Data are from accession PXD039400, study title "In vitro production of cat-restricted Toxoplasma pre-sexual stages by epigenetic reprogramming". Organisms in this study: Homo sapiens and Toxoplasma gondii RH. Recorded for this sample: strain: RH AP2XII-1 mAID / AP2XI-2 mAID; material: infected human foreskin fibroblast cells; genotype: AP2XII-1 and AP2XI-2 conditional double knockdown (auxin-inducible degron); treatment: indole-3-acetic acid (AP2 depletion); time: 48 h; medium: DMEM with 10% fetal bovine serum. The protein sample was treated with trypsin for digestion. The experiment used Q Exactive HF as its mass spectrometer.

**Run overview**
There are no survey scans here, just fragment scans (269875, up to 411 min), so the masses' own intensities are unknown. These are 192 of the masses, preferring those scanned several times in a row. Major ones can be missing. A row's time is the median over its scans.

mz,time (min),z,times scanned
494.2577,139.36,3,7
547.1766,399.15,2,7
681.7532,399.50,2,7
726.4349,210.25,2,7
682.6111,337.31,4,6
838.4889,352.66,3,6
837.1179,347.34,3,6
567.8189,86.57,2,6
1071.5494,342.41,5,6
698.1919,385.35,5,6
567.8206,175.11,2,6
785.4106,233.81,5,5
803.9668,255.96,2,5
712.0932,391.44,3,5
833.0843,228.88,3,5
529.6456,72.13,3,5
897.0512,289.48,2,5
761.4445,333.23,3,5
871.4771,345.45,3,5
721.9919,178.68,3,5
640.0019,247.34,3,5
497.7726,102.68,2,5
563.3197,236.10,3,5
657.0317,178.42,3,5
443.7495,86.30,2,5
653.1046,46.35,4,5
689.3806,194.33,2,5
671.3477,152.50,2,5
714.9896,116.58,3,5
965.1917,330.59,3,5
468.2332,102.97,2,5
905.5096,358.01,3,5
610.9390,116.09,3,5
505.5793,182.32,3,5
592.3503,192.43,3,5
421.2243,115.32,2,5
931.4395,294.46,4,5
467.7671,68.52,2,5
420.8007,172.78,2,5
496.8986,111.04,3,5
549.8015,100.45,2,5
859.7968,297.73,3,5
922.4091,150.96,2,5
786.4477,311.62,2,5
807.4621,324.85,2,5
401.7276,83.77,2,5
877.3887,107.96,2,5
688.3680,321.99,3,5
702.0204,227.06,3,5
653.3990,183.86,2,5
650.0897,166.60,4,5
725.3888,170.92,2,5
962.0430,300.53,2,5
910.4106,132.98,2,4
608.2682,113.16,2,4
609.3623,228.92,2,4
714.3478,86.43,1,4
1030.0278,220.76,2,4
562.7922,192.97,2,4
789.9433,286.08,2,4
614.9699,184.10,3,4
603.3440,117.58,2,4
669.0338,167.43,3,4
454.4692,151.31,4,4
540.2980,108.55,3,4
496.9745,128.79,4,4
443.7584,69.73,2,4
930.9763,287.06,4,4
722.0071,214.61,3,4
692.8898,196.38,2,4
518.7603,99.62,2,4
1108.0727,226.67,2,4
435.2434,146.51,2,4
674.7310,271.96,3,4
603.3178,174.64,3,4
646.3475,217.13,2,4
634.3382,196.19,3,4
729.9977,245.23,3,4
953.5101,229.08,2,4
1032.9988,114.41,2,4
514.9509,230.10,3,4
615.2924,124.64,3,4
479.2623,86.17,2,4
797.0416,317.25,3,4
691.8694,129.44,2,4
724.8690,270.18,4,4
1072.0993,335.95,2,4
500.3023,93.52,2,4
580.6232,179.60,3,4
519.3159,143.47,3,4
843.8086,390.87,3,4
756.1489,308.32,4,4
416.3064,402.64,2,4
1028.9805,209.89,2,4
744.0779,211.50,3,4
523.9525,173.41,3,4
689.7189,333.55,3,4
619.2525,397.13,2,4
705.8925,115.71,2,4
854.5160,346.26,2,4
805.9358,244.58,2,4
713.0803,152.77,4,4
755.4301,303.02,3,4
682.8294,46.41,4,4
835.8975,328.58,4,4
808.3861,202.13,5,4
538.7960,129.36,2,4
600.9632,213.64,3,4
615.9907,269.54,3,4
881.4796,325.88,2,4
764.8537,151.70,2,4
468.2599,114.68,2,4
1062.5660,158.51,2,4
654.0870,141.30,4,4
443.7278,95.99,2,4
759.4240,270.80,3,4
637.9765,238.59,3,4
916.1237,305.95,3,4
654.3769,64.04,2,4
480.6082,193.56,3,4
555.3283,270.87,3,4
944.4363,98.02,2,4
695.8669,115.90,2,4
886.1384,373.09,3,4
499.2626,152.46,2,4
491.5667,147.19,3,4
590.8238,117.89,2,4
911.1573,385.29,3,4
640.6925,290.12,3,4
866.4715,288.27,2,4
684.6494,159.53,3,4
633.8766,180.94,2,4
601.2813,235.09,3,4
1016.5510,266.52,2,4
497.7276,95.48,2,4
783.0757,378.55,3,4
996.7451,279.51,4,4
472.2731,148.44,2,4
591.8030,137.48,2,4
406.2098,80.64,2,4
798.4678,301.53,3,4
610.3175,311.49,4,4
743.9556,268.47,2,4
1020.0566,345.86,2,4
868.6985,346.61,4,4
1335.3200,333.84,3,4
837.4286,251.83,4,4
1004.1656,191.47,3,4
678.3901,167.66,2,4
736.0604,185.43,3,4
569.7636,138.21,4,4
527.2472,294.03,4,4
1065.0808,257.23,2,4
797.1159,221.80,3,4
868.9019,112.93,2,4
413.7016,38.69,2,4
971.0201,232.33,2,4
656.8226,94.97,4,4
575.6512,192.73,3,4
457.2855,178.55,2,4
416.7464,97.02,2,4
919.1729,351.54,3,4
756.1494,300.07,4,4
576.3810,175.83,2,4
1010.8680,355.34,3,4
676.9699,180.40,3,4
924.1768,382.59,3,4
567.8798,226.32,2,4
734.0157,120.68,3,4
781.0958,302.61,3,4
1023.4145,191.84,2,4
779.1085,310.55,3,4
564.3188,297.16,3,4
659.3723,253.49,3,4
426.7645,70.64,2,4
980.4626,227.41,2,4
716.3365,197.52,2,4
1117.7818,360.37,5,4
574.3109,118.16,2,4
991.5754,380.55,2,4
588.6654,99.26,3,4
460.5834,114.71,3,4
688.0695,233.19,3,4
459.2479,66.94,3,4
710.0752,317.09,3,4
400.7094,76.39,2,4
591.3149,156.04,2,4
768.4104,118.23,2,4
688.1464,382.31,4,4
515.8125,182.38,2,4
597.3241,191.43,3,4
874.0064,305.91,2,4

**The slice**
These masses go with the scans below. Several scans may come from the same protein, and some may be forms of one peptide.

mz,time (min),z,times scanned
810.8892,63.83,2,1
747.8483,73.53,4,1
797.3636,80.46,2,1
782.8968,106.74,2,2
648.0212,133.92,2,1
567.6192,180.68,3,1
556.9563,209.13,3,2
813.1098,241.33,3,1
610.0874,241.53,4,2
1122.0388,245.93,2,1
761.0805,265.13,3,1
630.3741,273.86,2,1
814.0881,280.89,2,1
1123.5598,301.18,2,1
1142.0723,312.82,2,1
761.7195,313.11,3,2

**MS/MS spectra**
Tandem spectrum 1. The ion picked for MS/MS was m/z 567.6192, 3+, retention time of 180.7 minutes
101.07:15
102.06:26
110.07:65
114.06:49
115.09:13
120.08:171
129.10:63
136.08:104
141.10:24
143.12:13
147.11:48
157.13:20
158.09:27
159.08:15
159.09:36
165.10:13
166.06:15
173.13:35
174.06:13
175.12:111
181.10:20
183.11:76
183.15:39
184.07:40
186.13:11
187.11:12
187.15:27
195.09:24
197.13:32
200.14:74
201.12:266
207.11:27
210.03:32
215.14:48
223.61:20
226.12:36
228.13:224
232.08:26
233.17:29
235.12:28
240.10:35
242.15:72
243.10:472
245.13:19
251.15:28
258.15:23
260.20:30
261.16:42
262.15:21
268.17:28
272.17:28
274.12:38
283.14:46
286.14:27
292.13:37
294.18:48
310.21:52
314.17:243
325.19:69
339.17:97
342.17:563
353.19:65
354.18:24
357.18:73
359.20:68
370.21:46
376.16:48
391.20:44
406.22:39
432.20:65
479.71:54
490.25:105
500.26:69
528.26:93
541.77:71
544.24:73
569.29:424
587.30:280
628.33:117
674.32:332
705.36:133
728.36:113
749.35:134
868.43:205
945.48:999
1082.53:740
Putative peptide: DLGSFVHGTLSPPW[Dioxidation]R, 90%
Fragment assignments: 110.07 -> immonium H, 120.08 -> immonium F, 158.09 -> y1-17, 159.08 -> internal-GT, 159.09 -> immonium W, 175.12 -> y1, 187.15 -> internal-TL-28, 195.09 -> internal-HG, 197.13 -> internal-TL-18, 201.12 -> a2, 215.14 -> internal-TL, 258.15 -> a3, 274.12 -> internal-GSF-18, 286.14 -> b3, 292.13 -> internal-GSF, 376.16 -> y2-17, 391.20 -> internal-GSFV, 490.25 -> y3, 541.77 -> y9(2+), 587.30 -> y4, 674.32 -> y5, 728.36 -> y13-17(2+), 945.48 -> y8, 1082.53 -> y9

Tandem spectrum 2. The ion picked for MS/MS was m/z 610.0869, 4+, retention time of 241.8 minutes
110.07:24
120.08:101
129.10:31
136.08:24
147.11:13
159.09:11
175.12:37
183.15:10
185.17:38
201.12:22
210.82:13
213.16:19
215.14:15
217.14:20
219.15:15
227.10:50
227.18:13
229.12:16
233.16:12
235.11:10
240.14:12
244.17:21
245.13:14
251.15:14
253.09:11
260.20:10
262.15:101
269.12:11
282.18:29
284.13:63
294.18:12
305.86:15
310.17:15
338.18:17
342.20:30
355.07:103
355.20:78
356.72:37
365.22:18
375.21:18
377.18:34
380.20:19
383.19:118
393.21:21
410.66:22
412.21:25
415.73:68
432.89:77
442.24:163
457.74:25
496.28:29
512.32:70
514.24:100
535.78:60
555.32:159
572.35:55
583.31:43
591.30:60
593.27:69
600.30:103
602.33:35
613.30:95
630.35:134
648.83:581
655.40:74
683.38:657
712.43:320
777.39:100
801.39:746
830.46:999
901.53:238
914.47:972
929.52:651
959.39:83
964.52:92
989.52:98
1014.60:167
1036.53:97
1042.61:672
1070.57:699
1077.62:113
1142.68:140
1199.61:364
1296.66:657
Putative peptide: RVGEIQFVLVPEGVLSTVHDSR, 99%
Fragment assignments: 110.07 -> immonium H, 120.08 -> immonium F, 175.12 -> y1, 185.17 -> internal-VL-28, 201.12 -> internal-LS, 213.16 -> internal-VL, 227.10 -> internal-PE, 245.13 -> y2-17, 262.15 -> y2, 284.13 -> internal-PEG, 338.18 -> internal-TVH, 342.20 -> b6(2+), 375.21 -> internal-QFV, 377.18 -> y3, 383.19 -> internal-VPEG, 415.73 -> b7(2+), 432.89 -> y12(3+), 442.24 -> b4, 457.74 -> y8(2+), 496.28 -> internal-PEGVL, 514.24 -> y4, 535.78 -> y10(2+), 555.32 -> b5, 583.31 -> internal-PEGVLS, 591.30 -> y11-18(2+), 600.30 -> y11(2+), 613.30 -> y5, 648.83 -> y12(2+), 683.38 -> b6, 801.39 -> y7, 830.46 -> b7, 901.53 -> a8, 914.47 -> y8, 929.52 -> b8, 1042.61 -> b9, 1070.57 -> y10, 1199.61 -> y11, 1296.66 -> y12

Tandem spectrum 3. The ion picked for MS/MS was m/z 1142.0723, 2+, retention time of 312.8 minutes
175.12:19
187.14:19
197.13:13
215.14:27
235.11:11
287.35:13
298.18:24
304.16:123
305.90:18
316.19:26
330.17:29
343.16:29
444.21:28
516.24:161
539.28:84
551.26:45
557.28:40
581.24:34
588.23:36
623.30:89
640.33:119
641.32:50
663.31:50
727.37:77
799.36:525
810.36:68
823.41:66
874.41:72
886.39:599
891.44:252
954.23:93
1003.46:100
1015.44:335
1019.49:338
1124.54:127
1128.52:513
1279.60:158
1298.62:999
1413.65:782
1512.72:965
Putative peptide: TLTIDNIVDGLLESPGEPDER, 99%
Fragment assignments: 175.12 -> y1, 187.14 -> a2, 197.13 -> b2-18, 215.14 -> b2, 298.18 -> b3-18, 304.16 -> y2, 316.19 -> b3, 330.17 -> internal-TID, 343.16 -> internal-IDN, 444.21 -> internal-TIDN, 516.24 -> y4, 640.33 -> b6-18, 641.32 -> b6-17, 799.36 -> y7, 886.39 -> y8, 1015.44 -> y9, 1128.52 -> y10, 1298.62 -> y12, 1413.65 -> y13, 1512.72 -> y14

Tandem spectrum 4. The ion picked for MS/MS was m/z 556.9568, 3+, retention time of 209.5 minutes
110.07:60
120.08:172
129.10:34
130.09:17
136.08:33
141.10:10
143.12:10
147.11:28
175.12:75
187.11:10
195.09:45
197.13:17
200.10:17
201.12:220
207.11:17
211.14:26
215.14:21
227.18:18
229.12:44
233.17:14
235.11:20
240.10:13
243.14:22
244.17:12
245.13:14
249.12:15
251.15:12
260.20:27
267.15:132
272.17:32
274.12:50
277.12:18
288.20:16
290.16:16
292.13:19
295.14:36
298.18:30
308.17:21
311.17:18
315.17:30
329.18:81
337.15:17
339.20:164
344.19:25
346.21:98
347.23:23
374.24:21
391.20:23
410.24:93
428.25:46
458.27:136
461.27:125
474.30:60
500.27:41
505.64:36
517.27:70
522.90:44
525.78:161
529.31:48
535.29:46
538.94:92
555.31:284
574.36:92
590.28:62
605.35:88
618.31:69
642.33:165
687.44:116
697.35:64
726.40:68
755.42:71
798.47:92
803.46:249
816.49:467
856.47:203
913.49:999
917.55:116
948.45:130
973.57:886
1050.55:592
Relative to scan 1, this peptide measures about 31.99 Da lighter. The peaks in common include that scan's y1. Shifted by that mass, divided by the ion's charge: scan 1's y4 to 555.31, y5 to 642.33, y8 to 913.49, y9 to 1050.55, y9(2+) to 525.78.
Putative peptide: DLGSFVHGTLSPPWR, 99%
Fragment assignments: 110.07 -> immonium H, 120.08 -> immonium F, 175.12 -> y1, 195.09 -> internal-HG, 197.13 -> internal-TL-18, 201.12 -> a2, 207.11 -> internal-SF-28, 215.14 -> internal-TL, 229.12 -> b2, 235.11 -> internal-SF, 274.12 -> internal-GSF-18, 292.13 -> internal-GSF, 298.18 -> internal-LSP, 517.27 -> y9-17(2+), 525.78 -> y9(2+), 555.31 -> y4, 642.33 -> y5, 755.42 -> y6, 856.47 -> y7, 913.49 -> y8, 1050.55 -> y9

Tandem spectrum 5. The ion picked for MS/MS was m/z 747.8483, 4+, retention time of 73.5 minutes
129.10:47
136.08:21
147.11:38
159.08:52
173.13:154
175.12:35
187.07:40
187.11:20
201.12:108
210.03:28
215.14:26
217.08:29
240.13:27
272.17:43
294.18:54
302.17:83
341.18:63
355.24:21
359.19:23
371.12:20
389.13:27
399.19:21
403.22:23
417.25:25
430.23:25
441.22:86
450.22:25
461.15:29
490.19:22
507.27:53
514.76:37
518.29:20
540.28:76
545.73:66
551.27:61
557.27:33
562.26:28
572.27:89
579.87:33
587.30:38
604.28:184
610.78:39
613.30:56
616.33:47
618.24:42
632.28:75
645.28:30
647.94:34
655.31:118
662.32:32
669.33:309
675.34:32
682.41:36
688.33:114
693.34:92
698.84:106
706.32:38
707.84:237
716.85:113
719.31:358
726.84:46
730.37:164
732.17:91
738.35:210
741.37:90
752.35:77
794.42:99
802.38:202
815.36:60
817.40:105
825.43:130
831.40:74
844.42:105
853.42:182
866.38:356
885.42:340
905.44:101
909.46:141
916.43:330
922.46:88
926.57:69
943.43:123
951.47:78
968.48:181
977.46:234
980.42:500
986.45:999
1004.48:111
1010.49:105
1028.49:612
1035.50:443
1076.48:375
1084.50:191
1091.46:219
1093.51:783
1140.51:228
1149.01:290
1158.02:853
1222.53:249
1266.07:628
Putative peptide: TVASVSEEDVSDNLRNDEPSVGHTDSTK, 99%
Fragment assignments: 129.10 -> y1-18, 147.11 -> y1, 159.08 -> internal-AS, 173.13 -> a2, 187.11 -> internal-SV, 201.12 -> b2, 217.08 -> internal-SE, 341.18 -> b4-18, 359.19 -> b4, 450.22 -> y4, 461.15 -> internal-SEED, 514.76 -> y10(2+), 551.27 -> y5, 688.33 -> y6, 815.36 -> y22(3+), 844.42 -> y8, 885.42 -> y16(2+), 916.43 -> b17(2+), 977.46 -> y18-18(2+), 986.45 -> y18(2+), 1010.49 -> y10-18, 1028.49 -> y10, 1084.50 -> y20-18(2+), 1093.51 -> y20(2+), 1140.51 -> y11-17, 1149.01 -> y21-18(2+), 1158.02 -> y21(2+), 1222.53 -> y22(2+), 1266.07 -> y23(2+)

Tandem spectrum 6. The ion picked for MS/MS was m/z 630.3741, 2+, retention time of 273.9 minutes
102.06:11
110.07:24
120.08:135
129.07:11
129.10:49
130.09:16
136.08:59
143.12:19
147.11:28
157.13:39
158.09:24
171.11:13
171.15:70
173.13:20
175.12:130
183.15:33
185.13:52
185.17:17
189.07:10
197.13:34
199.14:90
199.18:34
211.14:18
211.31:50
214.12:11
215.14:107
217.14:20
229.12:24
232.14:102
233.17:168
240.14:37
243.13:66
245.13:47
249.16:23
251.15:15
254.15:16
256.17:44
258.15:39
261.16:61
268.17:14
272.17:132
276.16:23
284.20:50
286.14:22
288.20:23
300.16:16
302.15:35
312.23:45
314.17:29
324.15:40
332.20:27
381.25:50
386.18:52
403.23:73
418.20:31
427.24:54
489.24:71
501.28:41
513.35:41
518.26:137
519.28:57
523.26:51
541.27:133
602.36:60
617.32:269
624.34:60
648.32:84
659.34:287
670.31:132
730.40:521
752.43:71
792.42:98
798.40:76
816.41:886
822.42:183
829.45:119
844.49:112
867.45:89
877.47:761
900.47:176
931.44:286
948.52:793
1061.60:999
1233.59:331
Putative peptide: VVLAFLVDLDR, 99%
Fragment assignments: 120.08 -> immonium F, 157.13 -> internal-LA-28, 158.09 -> y1-17, 171.15 -> a2, 175.12 -> y1, 185.13 -> internal-LA, 199.14 -> b2, 229.12 -> internal-DL, 233.17 -> internal-FL-28, 261.16 -> internal-FL, 284.20 -> internal-VLA, 300.16 -> y5-18(2+), 312.23 -> b3, 332.20 -> internal-LAF, 403.23 -> y3, 518.26 -> y4, 617.32 -> y5, 730.40 -> y6, 877.47 -> y7, 948.52 -> y8, 1061.60 -> y9
Probably co-isolated: ELAILLGMLDPAEKDEK (3+, m/z 629.01): 147.11 -> y1, 243.13 -> b2, 314.17 -> b3, 519.28 -> y4, 648.32 -> y5, 816.41 -> y7, 931.44 -> y8

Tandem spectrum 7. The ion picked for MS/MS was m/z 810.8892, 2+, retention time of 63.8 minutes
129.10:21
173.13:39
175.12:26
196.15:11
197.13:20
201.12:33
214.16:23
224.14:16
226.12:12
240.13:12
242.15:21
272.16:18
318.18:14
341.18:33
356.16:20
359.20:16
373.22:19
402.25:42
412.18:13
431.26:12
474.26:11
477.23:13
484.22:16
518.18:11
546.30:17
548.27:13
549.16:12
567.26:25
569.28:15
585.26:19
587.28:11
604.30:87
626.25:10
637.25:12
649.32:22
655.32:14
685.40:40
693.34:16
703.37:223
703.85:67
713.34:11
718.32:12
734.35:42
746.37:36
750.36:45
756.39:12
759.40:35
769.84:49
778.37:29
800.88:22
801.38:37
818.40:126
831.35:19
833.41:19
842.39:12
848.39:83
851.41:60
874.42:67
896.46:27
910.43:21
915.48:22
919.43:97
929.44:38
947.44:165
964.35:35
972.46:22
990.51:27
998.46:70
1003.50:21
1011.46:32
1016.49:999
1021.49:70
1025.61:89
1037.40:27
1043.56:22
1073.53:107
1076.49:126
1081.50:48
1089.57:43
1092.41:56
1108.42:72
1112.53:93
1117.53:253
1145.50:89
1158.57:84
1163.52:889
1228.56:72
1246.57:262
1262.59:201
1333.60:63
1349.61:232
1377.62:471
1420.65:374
Putative peptide: TVASVSEEDVSDNLR, 99%
Fragment assignments: 173.13 -> a2, 175.12 -> y1, 201.12 -> b2, 272.16 -> b3, 341.18 -> b4-18, 359.20 -> b4, 402.25 -> y3, 587.28 -> y5-17, 604.30 -> y5, 801.38 -> y7-17, 818.40 -> y7, 929.44 -> y8-18, 947.44 -> y8, 1076.49 -> y9, 1145.50 -> y10-18, 1163.52 -> y10, 1262.59 -> y11, 1333.60 -> b13, 1349.61 -> y12, 1420.65 -> y13

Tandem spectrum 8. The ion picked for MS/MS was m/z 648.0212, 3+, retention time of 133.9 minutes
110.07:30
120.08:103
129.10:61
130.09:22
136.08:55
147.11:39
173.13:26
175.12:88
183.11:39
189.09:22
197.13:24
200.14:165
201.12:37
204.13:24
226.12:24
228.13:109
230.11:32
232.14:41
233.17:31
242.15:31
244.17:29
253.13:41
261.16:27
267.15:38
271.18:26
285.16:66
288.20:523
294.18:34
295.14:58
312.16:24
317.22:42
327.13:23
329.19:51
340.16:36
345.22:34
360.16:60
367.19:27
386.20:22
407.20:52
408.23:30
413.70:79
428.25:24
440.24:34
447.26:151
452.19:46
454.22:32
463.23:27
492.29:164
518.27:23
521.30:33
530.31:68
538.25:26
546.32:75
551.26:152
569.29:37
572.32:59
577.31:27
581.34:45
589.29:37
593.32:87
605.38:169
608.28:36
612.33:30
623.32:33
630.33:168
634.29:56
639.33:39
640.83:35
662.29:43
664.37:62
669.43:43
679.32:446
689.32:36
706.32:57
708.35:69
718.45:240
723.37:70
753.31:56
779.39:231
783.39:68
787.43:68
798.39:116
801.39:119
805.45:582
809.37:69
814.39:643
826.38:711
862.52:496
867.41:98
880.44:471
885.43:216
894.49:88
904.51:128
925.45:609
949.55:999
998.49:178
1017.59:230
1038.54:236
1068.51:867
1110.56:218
Putative peptide: AHQDVQFVLVSATVTQAK, 99%
Fragment assignments: 110.07 -> immonium H, 120.08 -> immonium F, 129.10 -> y1-18, 130.09 -> y1-17, 147.11 -> y1, 200.14 -> y2-18, 201.12 -> y2-17, 329.19 -> y3-17, 340.16 -> b6(2+), 413.70 -> b7(2+), 447.26 -> y4, 452.19 -> b4, 454.22 -> b8-18(2+), 463.23 -> b8(2+), 546.32 -> y5, 551.26 -> b5, 639.33 -> b12-18(2+), 662.29 -> b6-17, 679.32 -> b6, 787.43 -> y8-18, 798.39 -> a7, 805.45 -> y8, 809.37 -> b7-17, 826.38 -> b7, 904.51 -> y9, 925.45 -> b8, 1017.59 -> y10, 1038.54 -> b9
Probably co-isolated: DTQSGSLLFIGR (2+, m/z 647.35): 175.12 -> y1, 232.14 -> y2, 345.22 -> y3, 492.29 -> y4, 862.52 -> y8, 949.55 -> y9

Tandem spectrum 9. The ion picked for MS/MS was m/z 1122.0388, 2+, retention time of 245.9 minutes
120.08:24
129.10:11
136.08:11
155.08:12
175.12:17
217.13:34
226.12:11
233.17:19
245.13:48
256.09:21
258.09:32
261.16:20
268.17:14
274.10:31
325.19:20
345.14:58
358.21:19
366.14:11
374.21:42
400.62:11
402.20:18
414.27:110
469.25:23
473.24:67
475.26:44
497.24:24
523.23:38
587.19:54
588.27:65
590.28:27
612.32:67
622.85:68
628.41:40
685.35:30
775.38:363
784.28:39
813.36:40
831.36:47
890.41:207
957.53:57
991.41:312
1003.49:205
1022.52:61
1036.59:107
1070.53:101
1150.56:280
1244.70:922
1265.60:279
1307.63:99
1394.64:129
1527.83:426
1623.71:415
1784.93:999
Putative peptide: FIPFIDDQDFLDYHTAQR isolated at M+2, 95%
Fragment assignments: 120.08 -> immonium F, 136.08 -> immonium Y, 175.12 -> y1, 233.17 -> a2, 261.16 -> b2, 358.21 -> b3, 374.21 -> y3, 473.24 -> internal-PFID, 475.26 -> y4, 588.27 -> internal-PFIDD, 612.32 -> y5, 775.38 -> y6, 890.41 -> y7, 1003.49 -> y8, 1150.56 -> y9, 1265.60 -> y10, 1623.71 -> y13

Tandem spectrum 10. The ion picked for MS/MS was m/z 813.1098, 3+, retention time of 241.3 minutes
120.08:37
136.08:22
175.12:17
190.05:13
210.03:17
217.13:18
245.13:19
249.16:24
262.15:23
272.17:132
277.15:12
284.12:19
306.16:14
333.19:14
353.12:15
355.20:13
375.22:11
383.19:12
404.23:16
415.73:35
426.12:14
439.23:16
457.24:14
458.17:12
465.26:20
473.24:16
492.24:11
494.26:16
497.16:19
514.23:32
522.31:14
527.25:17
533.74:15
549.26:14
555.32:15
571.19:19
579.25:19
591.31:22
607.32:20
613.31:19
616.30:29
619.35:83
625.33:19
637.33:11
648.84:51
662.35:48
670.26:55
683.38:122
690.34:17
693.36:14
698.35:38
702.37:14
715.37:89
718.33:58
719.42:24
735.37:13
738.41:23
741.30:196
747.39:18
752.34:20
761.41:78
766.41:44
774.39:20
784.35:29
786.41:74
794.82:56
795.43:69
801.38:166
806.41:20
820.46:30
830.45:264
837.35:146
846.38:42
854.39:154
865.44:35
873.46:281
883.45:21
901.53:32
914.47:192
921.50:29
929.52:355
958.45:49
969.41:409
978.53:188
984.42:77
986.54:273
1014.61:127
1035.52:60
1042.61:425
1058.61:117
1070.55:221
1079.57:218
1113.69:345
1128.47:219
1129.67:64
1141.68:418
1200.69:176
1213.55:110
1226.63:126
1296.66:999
Same neutral mass as scan 2, in a different charge state and at about the same time. The peaks in common include scan 2's y2, y4, y5, y7, y8, y10, y12 and y12(2+).
Putative peptide: RVGEIQFVLVPEGVLSTVHDSR, 90%
Fragment assignments: 120.08 -> immonium F, 175.12 -> y1, 245.13 -> y2-17, 262.15 -> y2, 284.12 -> internal-PEG, 333.19 -> b6-18(2+), 383.19 -> internal-VPEG, 415.73 -> b7(2+), 465.26 -> b8(2+), 514.23 -> y4, 555.32 -> b5, 613.31 -> y5, 648.84 -> y12(2+), 683.38 -> b6, 784.35 -> y7-17, 795.43 -> y15-18(2+), 801.38 -> y7, 830.45 -> b7, 914.47 -> y8, 929.52 -> b8, 1014.61 -> a9, 1042.61 -> b9, 1070.55 -> y10, 1079.57 -> b20-18(2+), 1141.68 -> b10, 1296.66 -> y12
Probably co-isolated: DASHC[Carbamidomethyl]VAIDPFFTGTTTTLAWK (3+, m/z 813.73): 404.23 -> y3, 670.26 -> b6, 741.30 -> b7, 820.46 -> y7, 854.39 -> b8, 969.41 -> b9, 978.53 -> y9

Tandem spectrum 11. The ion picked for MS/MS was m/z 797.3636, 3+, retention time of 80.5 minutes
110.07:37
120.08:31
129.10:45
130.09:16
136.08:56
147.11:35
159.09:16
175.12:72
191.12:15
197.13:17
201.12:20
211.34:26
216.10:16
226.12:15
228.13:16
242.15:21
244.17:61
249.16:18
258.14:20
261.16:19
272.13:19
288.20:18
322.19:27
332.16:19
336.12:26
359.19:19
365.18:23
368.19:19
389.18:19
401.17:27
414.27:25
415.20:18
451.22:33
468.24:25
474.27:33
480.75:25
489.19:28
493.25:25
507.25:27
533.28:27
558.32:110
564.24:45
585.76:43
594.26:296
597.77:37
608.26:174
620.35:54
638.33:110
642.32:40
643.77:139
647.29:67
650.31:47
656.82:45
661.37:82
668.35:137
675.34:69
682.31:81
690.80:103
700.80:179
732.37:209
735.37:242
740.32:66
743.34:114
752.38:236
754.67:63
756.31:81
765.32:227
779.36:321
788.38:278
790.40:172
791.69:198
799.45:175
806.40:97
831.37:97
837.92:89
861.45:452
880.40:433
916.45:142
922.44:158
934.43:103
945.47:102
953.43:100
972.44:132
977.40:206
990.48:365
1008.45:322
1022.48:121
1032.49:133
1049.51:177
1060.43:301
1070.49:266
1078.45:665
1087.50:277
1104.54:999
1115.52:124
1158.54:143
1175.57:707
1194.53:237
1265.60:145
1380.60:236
Putative peptide: AFDNDREETHANEAELELMR, 90%
Fragment assignments: 110.07 -> immonium H, 120.08 -> immonium F, 175.12 -> y1, 191.12 -> a2, 322.19 -> y5-18(2+), 415.20 -> internal-REE, 489.19 -> b8(2+), 608.26 -> b10(2+), 643.77 -> b11(2+), 656.82 -> y11(2+), 661.37 -> y5, 700.80 -> b12(2+), 756.31 -> b13-18(2+), 765.32 -> b13(2+), 791.69 -> prec-17(3+), 861.45 -> y7, 977.40 -> b8, 990.48 -> y8, 1060.43 -> b9-18, 1078.45 -> b9, 1087.50 -> y9-17, 1104.54 -> y9, 1158.54 -> y10-17, 1175.57 -> y10

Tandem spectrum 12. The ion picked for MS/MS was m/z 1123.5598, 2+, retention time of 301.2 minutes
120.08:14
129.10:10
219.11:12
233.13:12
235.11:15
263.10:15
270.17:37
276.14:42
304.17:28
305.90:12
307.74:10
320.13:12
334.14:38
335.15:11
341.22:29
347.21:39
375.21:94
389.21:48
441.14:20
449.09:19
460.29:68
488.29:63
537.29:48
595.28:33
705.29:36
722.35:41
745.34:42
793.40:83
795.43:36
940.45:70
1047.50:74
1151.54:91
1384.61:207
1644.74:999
Putative peptide: IAFGVIPYGTGNDFANAFGWK isolated at M+1, 90%
Fragment assignments: 120.08 -> immonium F, 129.10 -> y1-18, 304.17 -> internal-FGV, 389.21 -> b4, 460.29 -> a5, 488.29 -> b5, 537.29 -> y4, 722.35 -> y6, 793.40 -> y7, 940.45 -> y8, 1151.54 -> y10-18, 1384.61 -> y13, 1644.74 -> y15

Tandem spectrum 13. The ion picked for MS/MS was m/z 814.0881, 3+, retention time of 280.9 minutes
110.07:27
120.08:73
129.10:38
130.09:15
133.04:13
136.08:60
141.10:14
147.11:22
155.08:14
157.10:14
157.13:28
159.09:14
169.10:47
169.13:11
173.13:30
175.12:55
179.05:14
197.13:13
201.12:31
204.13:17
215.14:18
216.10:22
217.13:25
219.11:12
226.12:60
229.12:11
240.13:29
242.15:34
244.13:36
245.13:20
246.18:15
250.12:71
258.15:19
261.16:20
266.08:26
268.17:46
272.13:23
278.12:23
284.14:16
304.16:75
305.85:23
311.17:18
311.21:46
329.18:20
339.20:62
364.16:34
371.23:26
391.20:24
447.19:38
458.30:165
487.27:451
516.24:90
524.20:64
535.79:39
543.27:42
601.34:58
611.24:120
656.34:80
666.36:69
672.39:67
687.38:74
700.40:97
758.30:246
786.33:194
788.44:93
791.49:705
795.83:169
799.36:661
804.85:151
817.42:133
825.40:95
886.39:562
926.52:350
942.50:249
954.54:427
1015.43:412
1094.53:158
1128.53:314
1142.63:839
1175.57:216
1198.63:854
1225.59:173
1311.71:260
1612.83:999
Putative peptide: RTLTIDNIVDGLLESPGEPDER isolated at M+1, 90%
Fragment assignments: 175.12 -> y1, 272.13 -> internal-VDG, 304.16 -> y2, 516.24 -> y4, 700.40 -> b6, 799.36 -> y7, 886.39 -> y8, 1015.43 -> y9, 1128.53 -> y10, 1198.63 -> b11, 1311.71 -> b12

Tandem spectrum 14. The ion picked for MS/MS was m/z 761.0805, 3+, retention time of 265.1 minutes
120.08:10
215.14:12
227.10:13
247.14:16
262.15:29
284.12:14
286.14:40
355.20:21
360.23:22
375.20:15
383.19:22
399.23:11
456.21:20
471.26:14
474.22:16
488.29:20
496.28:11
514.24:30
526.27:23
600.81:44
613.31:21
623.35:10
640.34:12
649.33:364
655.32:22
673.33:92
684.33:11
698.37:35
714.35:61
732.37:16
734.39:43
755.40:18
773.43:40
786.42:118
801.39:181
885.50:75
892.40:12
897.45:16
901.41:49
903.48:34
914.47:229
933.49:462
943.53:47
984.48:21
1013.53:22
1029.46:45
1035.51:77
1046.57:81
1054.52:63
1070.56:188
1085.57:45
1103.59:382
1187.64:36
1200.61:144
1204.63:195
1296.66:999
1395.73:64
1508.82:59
Relative to scan 10, the neutral mass is about 156.09 Da lighter. Recurring here: scan 10's y2, y4, y5, y7, y8, y10 and y12. Shifted by that mass: scan 10's b8 to 773.43 (b7 here).
Putative peptide: VGEIQFVLVPEGVLSTVHDSR, 99%
Fragment assignments: 120.08 -> immonium F, 227.10 -> internal-PE, 247.14 -> internal-FV, 262.15 -> y2, 284.12 -> internal-PEG, 286.14 -> b3, 360.23 -> internal-FVL, 383.19 -> internal-VPEG, 488.29 -> internal-IQFV, 496.28 -> internal-PEGVL, 514.24 -> y4, 613.31 -> y5, 698.37 -> y13(2+), 714.35 -> y6, 755.40 -> prec-17(3+), 773.43 -> b7, 801.39 -> y7, 914.47 -> y8, 933.49 -> y17-17(2+), 1070.56 -> y10, 1296.66 -> y12, 1395.73 -> y13, 1508.82 -> y14
Probably co-isolated: SDLTGIFLFTSYR (2+, m/z 760.39): 474.22 -> b5, 526.27 -> y4, 673.33 -> y5, 786.42 -> y6, 1046.57 -> y8, 1103.59 -> y9, 1204.63 -> y10

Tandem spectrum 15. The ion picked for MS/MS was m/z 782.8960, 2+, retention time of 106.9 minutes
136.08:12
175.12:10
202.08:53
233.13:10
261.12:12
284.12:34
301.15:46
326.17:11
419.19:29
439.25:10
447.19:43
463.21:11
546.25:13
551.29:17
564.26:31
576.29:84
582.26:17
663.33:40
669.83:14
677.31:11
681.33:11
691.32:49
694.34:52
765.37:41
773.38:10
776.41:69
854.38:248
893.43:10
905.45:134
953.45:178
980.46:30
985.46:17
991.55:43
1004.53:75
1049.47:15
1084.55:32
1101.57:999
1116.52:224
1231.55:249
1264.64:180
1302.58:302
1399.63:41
Putative peptide: SNVYPVELVC[Carbamidomethyl]QTR, 99%
Fragment assignments: 136.08 -> immonium Y, 175.12 -> y1, 202.08 -> b2, 233.13 -> internal-YP-28, 261.12 -> internal-YP, 284.12 -> b3-17, 301.15 -> b3, 326.17 -> internal-PVE, 439.25 -> internal-PVEL, 447.19 -> b4-17, 546.25 -> y4-18, 551.29 -> y9(2+), 564.26 -> y4, 663.33 -> y5, 776.41 -> y6, 905.45 -> y7, 1004.53 -> y8, 1084.55 -> y9-17, 1101.57 -> y9, 1264.64 -> y10

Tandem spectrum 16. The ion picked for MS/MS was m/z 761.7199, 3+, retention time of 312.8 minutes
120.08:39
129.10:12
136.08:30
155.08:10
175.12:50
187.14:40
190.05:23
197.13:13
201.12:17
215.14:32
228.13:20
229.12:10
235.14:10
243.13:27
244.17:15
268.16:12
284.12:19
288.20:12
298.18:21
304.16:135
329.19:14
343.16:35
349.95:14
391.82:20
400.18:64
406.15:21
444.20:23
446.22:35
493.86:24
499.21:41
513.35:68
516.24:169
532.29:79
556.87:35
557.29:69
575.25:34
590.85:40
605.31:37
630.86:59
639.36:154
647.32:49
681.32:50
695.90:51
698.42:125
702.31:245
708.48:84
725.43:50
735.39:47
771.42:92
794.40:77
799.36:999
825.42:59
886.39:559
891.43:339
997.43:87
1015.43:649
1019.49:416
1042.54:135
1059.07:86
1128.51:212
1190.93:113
Same neutral mass as scan 3, in a different charge state and at about the same time. Recurring here: scan 3's b2, y1, y2, y4, y7, y8, y9 and y10.
Putative peptide: TLTIDNIVDGLLESPGEPDER, 99%
Fragment assignments: 155.08 -> internal-PG, 175.12 -> y1, 187.14 -> a2, 197.13 -> b2-18, 201.12 -> internal-ID-28, 215.14 -> b2, 228.13 -> internal-NI, 229.12 -> internal-ID, 243.13 -> internal-LE, 284.12 -> internal-PGE, 298.18 -> b3-18, 304.16 -> y2, 343.16 -> internal-IDN, 400.18 -> y7(2+), 499.21 -> y4-17, 516.24 -> y4, 702.31 -> y6, 771.42 -> b7, 799.36 -> y7, 886.39 -> y8, 997.43 -> y9-18, 1015.43 -> y9, 1042.54 -> b10, 1128.51 -> y10

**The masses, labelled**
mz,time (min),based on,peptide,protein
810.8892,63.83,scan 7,TVASVSEEDVSDNLR,Serine/threonine specific protein phosphatase (A0A0F7V5Y9)
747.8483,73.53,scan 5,TVASVSEEDVSDNLRNDEPSVGHTDSTK,Serine/threonine specific protein phosphatase (A0A0F7V5Y9)
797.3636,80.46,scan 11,AFDNDREETHANEAELELMR,Diacylglycerol kinase (V4ZCG9)
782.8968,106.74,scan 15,SNVYPVELVC[Carbamidomethyl]QTR,Serine/threonine specific protein phosphatase (A0A0F7V5Y9)
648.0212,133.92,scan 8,AHQDVQFVLVSATVTQAK,Serine/threonine specific protein phosphatase (A0A0F7V5Y9)
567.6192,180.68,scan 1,DLGSFVHGTLSPPW[Dioxidation]R,Serine/threonine specific protein phosphatase (A0A0F7V5Y9)
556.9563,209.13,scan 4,DLGSFVHGTLSPPWR,Serine/threonine specific protein phosphatase (A0A0F7V5Y9)
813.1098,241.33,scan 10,RVGEIQFVLVPEGVLSTVHDSR,Serine/threonine specific protein phosphatase (A0A0F7V5Y9)
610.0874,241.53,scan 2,RVGEIQFVLVPEGVLSTVHDSR,Serine/threonine specific protein phosphatase (A0A0F7V5Y9)
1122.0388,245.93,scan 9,FIPFIDDQDFLDYHTAQR isolated at M+2,Serine/threonine specific protein phosphatase (A0A0F7V5Y9)
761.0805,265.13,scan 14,VGEIQFVLVPEGVLSTVHDSR,Serine/threonine specific protein phosphatase (A0A0F7V5Y9)
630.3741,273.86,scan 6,VVLAFLVDLDR,Serine/threonine specific protein phosphatase (A0A0F7V5Y9)
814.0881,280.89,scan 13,RTLTIDNIVDGLLESPGEPDER isolated at M+1,Diacylglycerol kinase (V4ZCG9)
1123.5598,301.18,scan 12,IAFGVIPYGTGNDFANAFGWK isolated at M+1,Diacylglycerol kinase (V4ZCG9)
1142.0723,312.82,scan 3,TLTIDNIVDGLLESPGEPDER,Diacylglycerol kinase (V4ZCG9)
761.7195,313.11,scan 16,TLTIDNIVDGLLESPGEPDER,Diacylglycerol kinase (V4ZCG9)

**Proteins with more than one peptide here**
- Scans 1, 2, 4, 5, 6, 7, 8, 9, 10, 14 and 15: 9 peptides of Serine/threonine specific protein phosphatase (BN1205_106270, A0A0F7V5Y9, Toxoplasma gondii). These scans cover residues 30-57, 76-93, 97-111, 188-209, 402-414, 500-517 and 613-623 of its 629 residues.
- Scans 3, 11, 12, 13 and 16: 4 peptides of Diacylglycerol kinase (TGVEG_202460, V4ZCG9, Toxoplasma gondii). These scans cover residues 171-190, 369-389 and 505-526 of its 679 residues.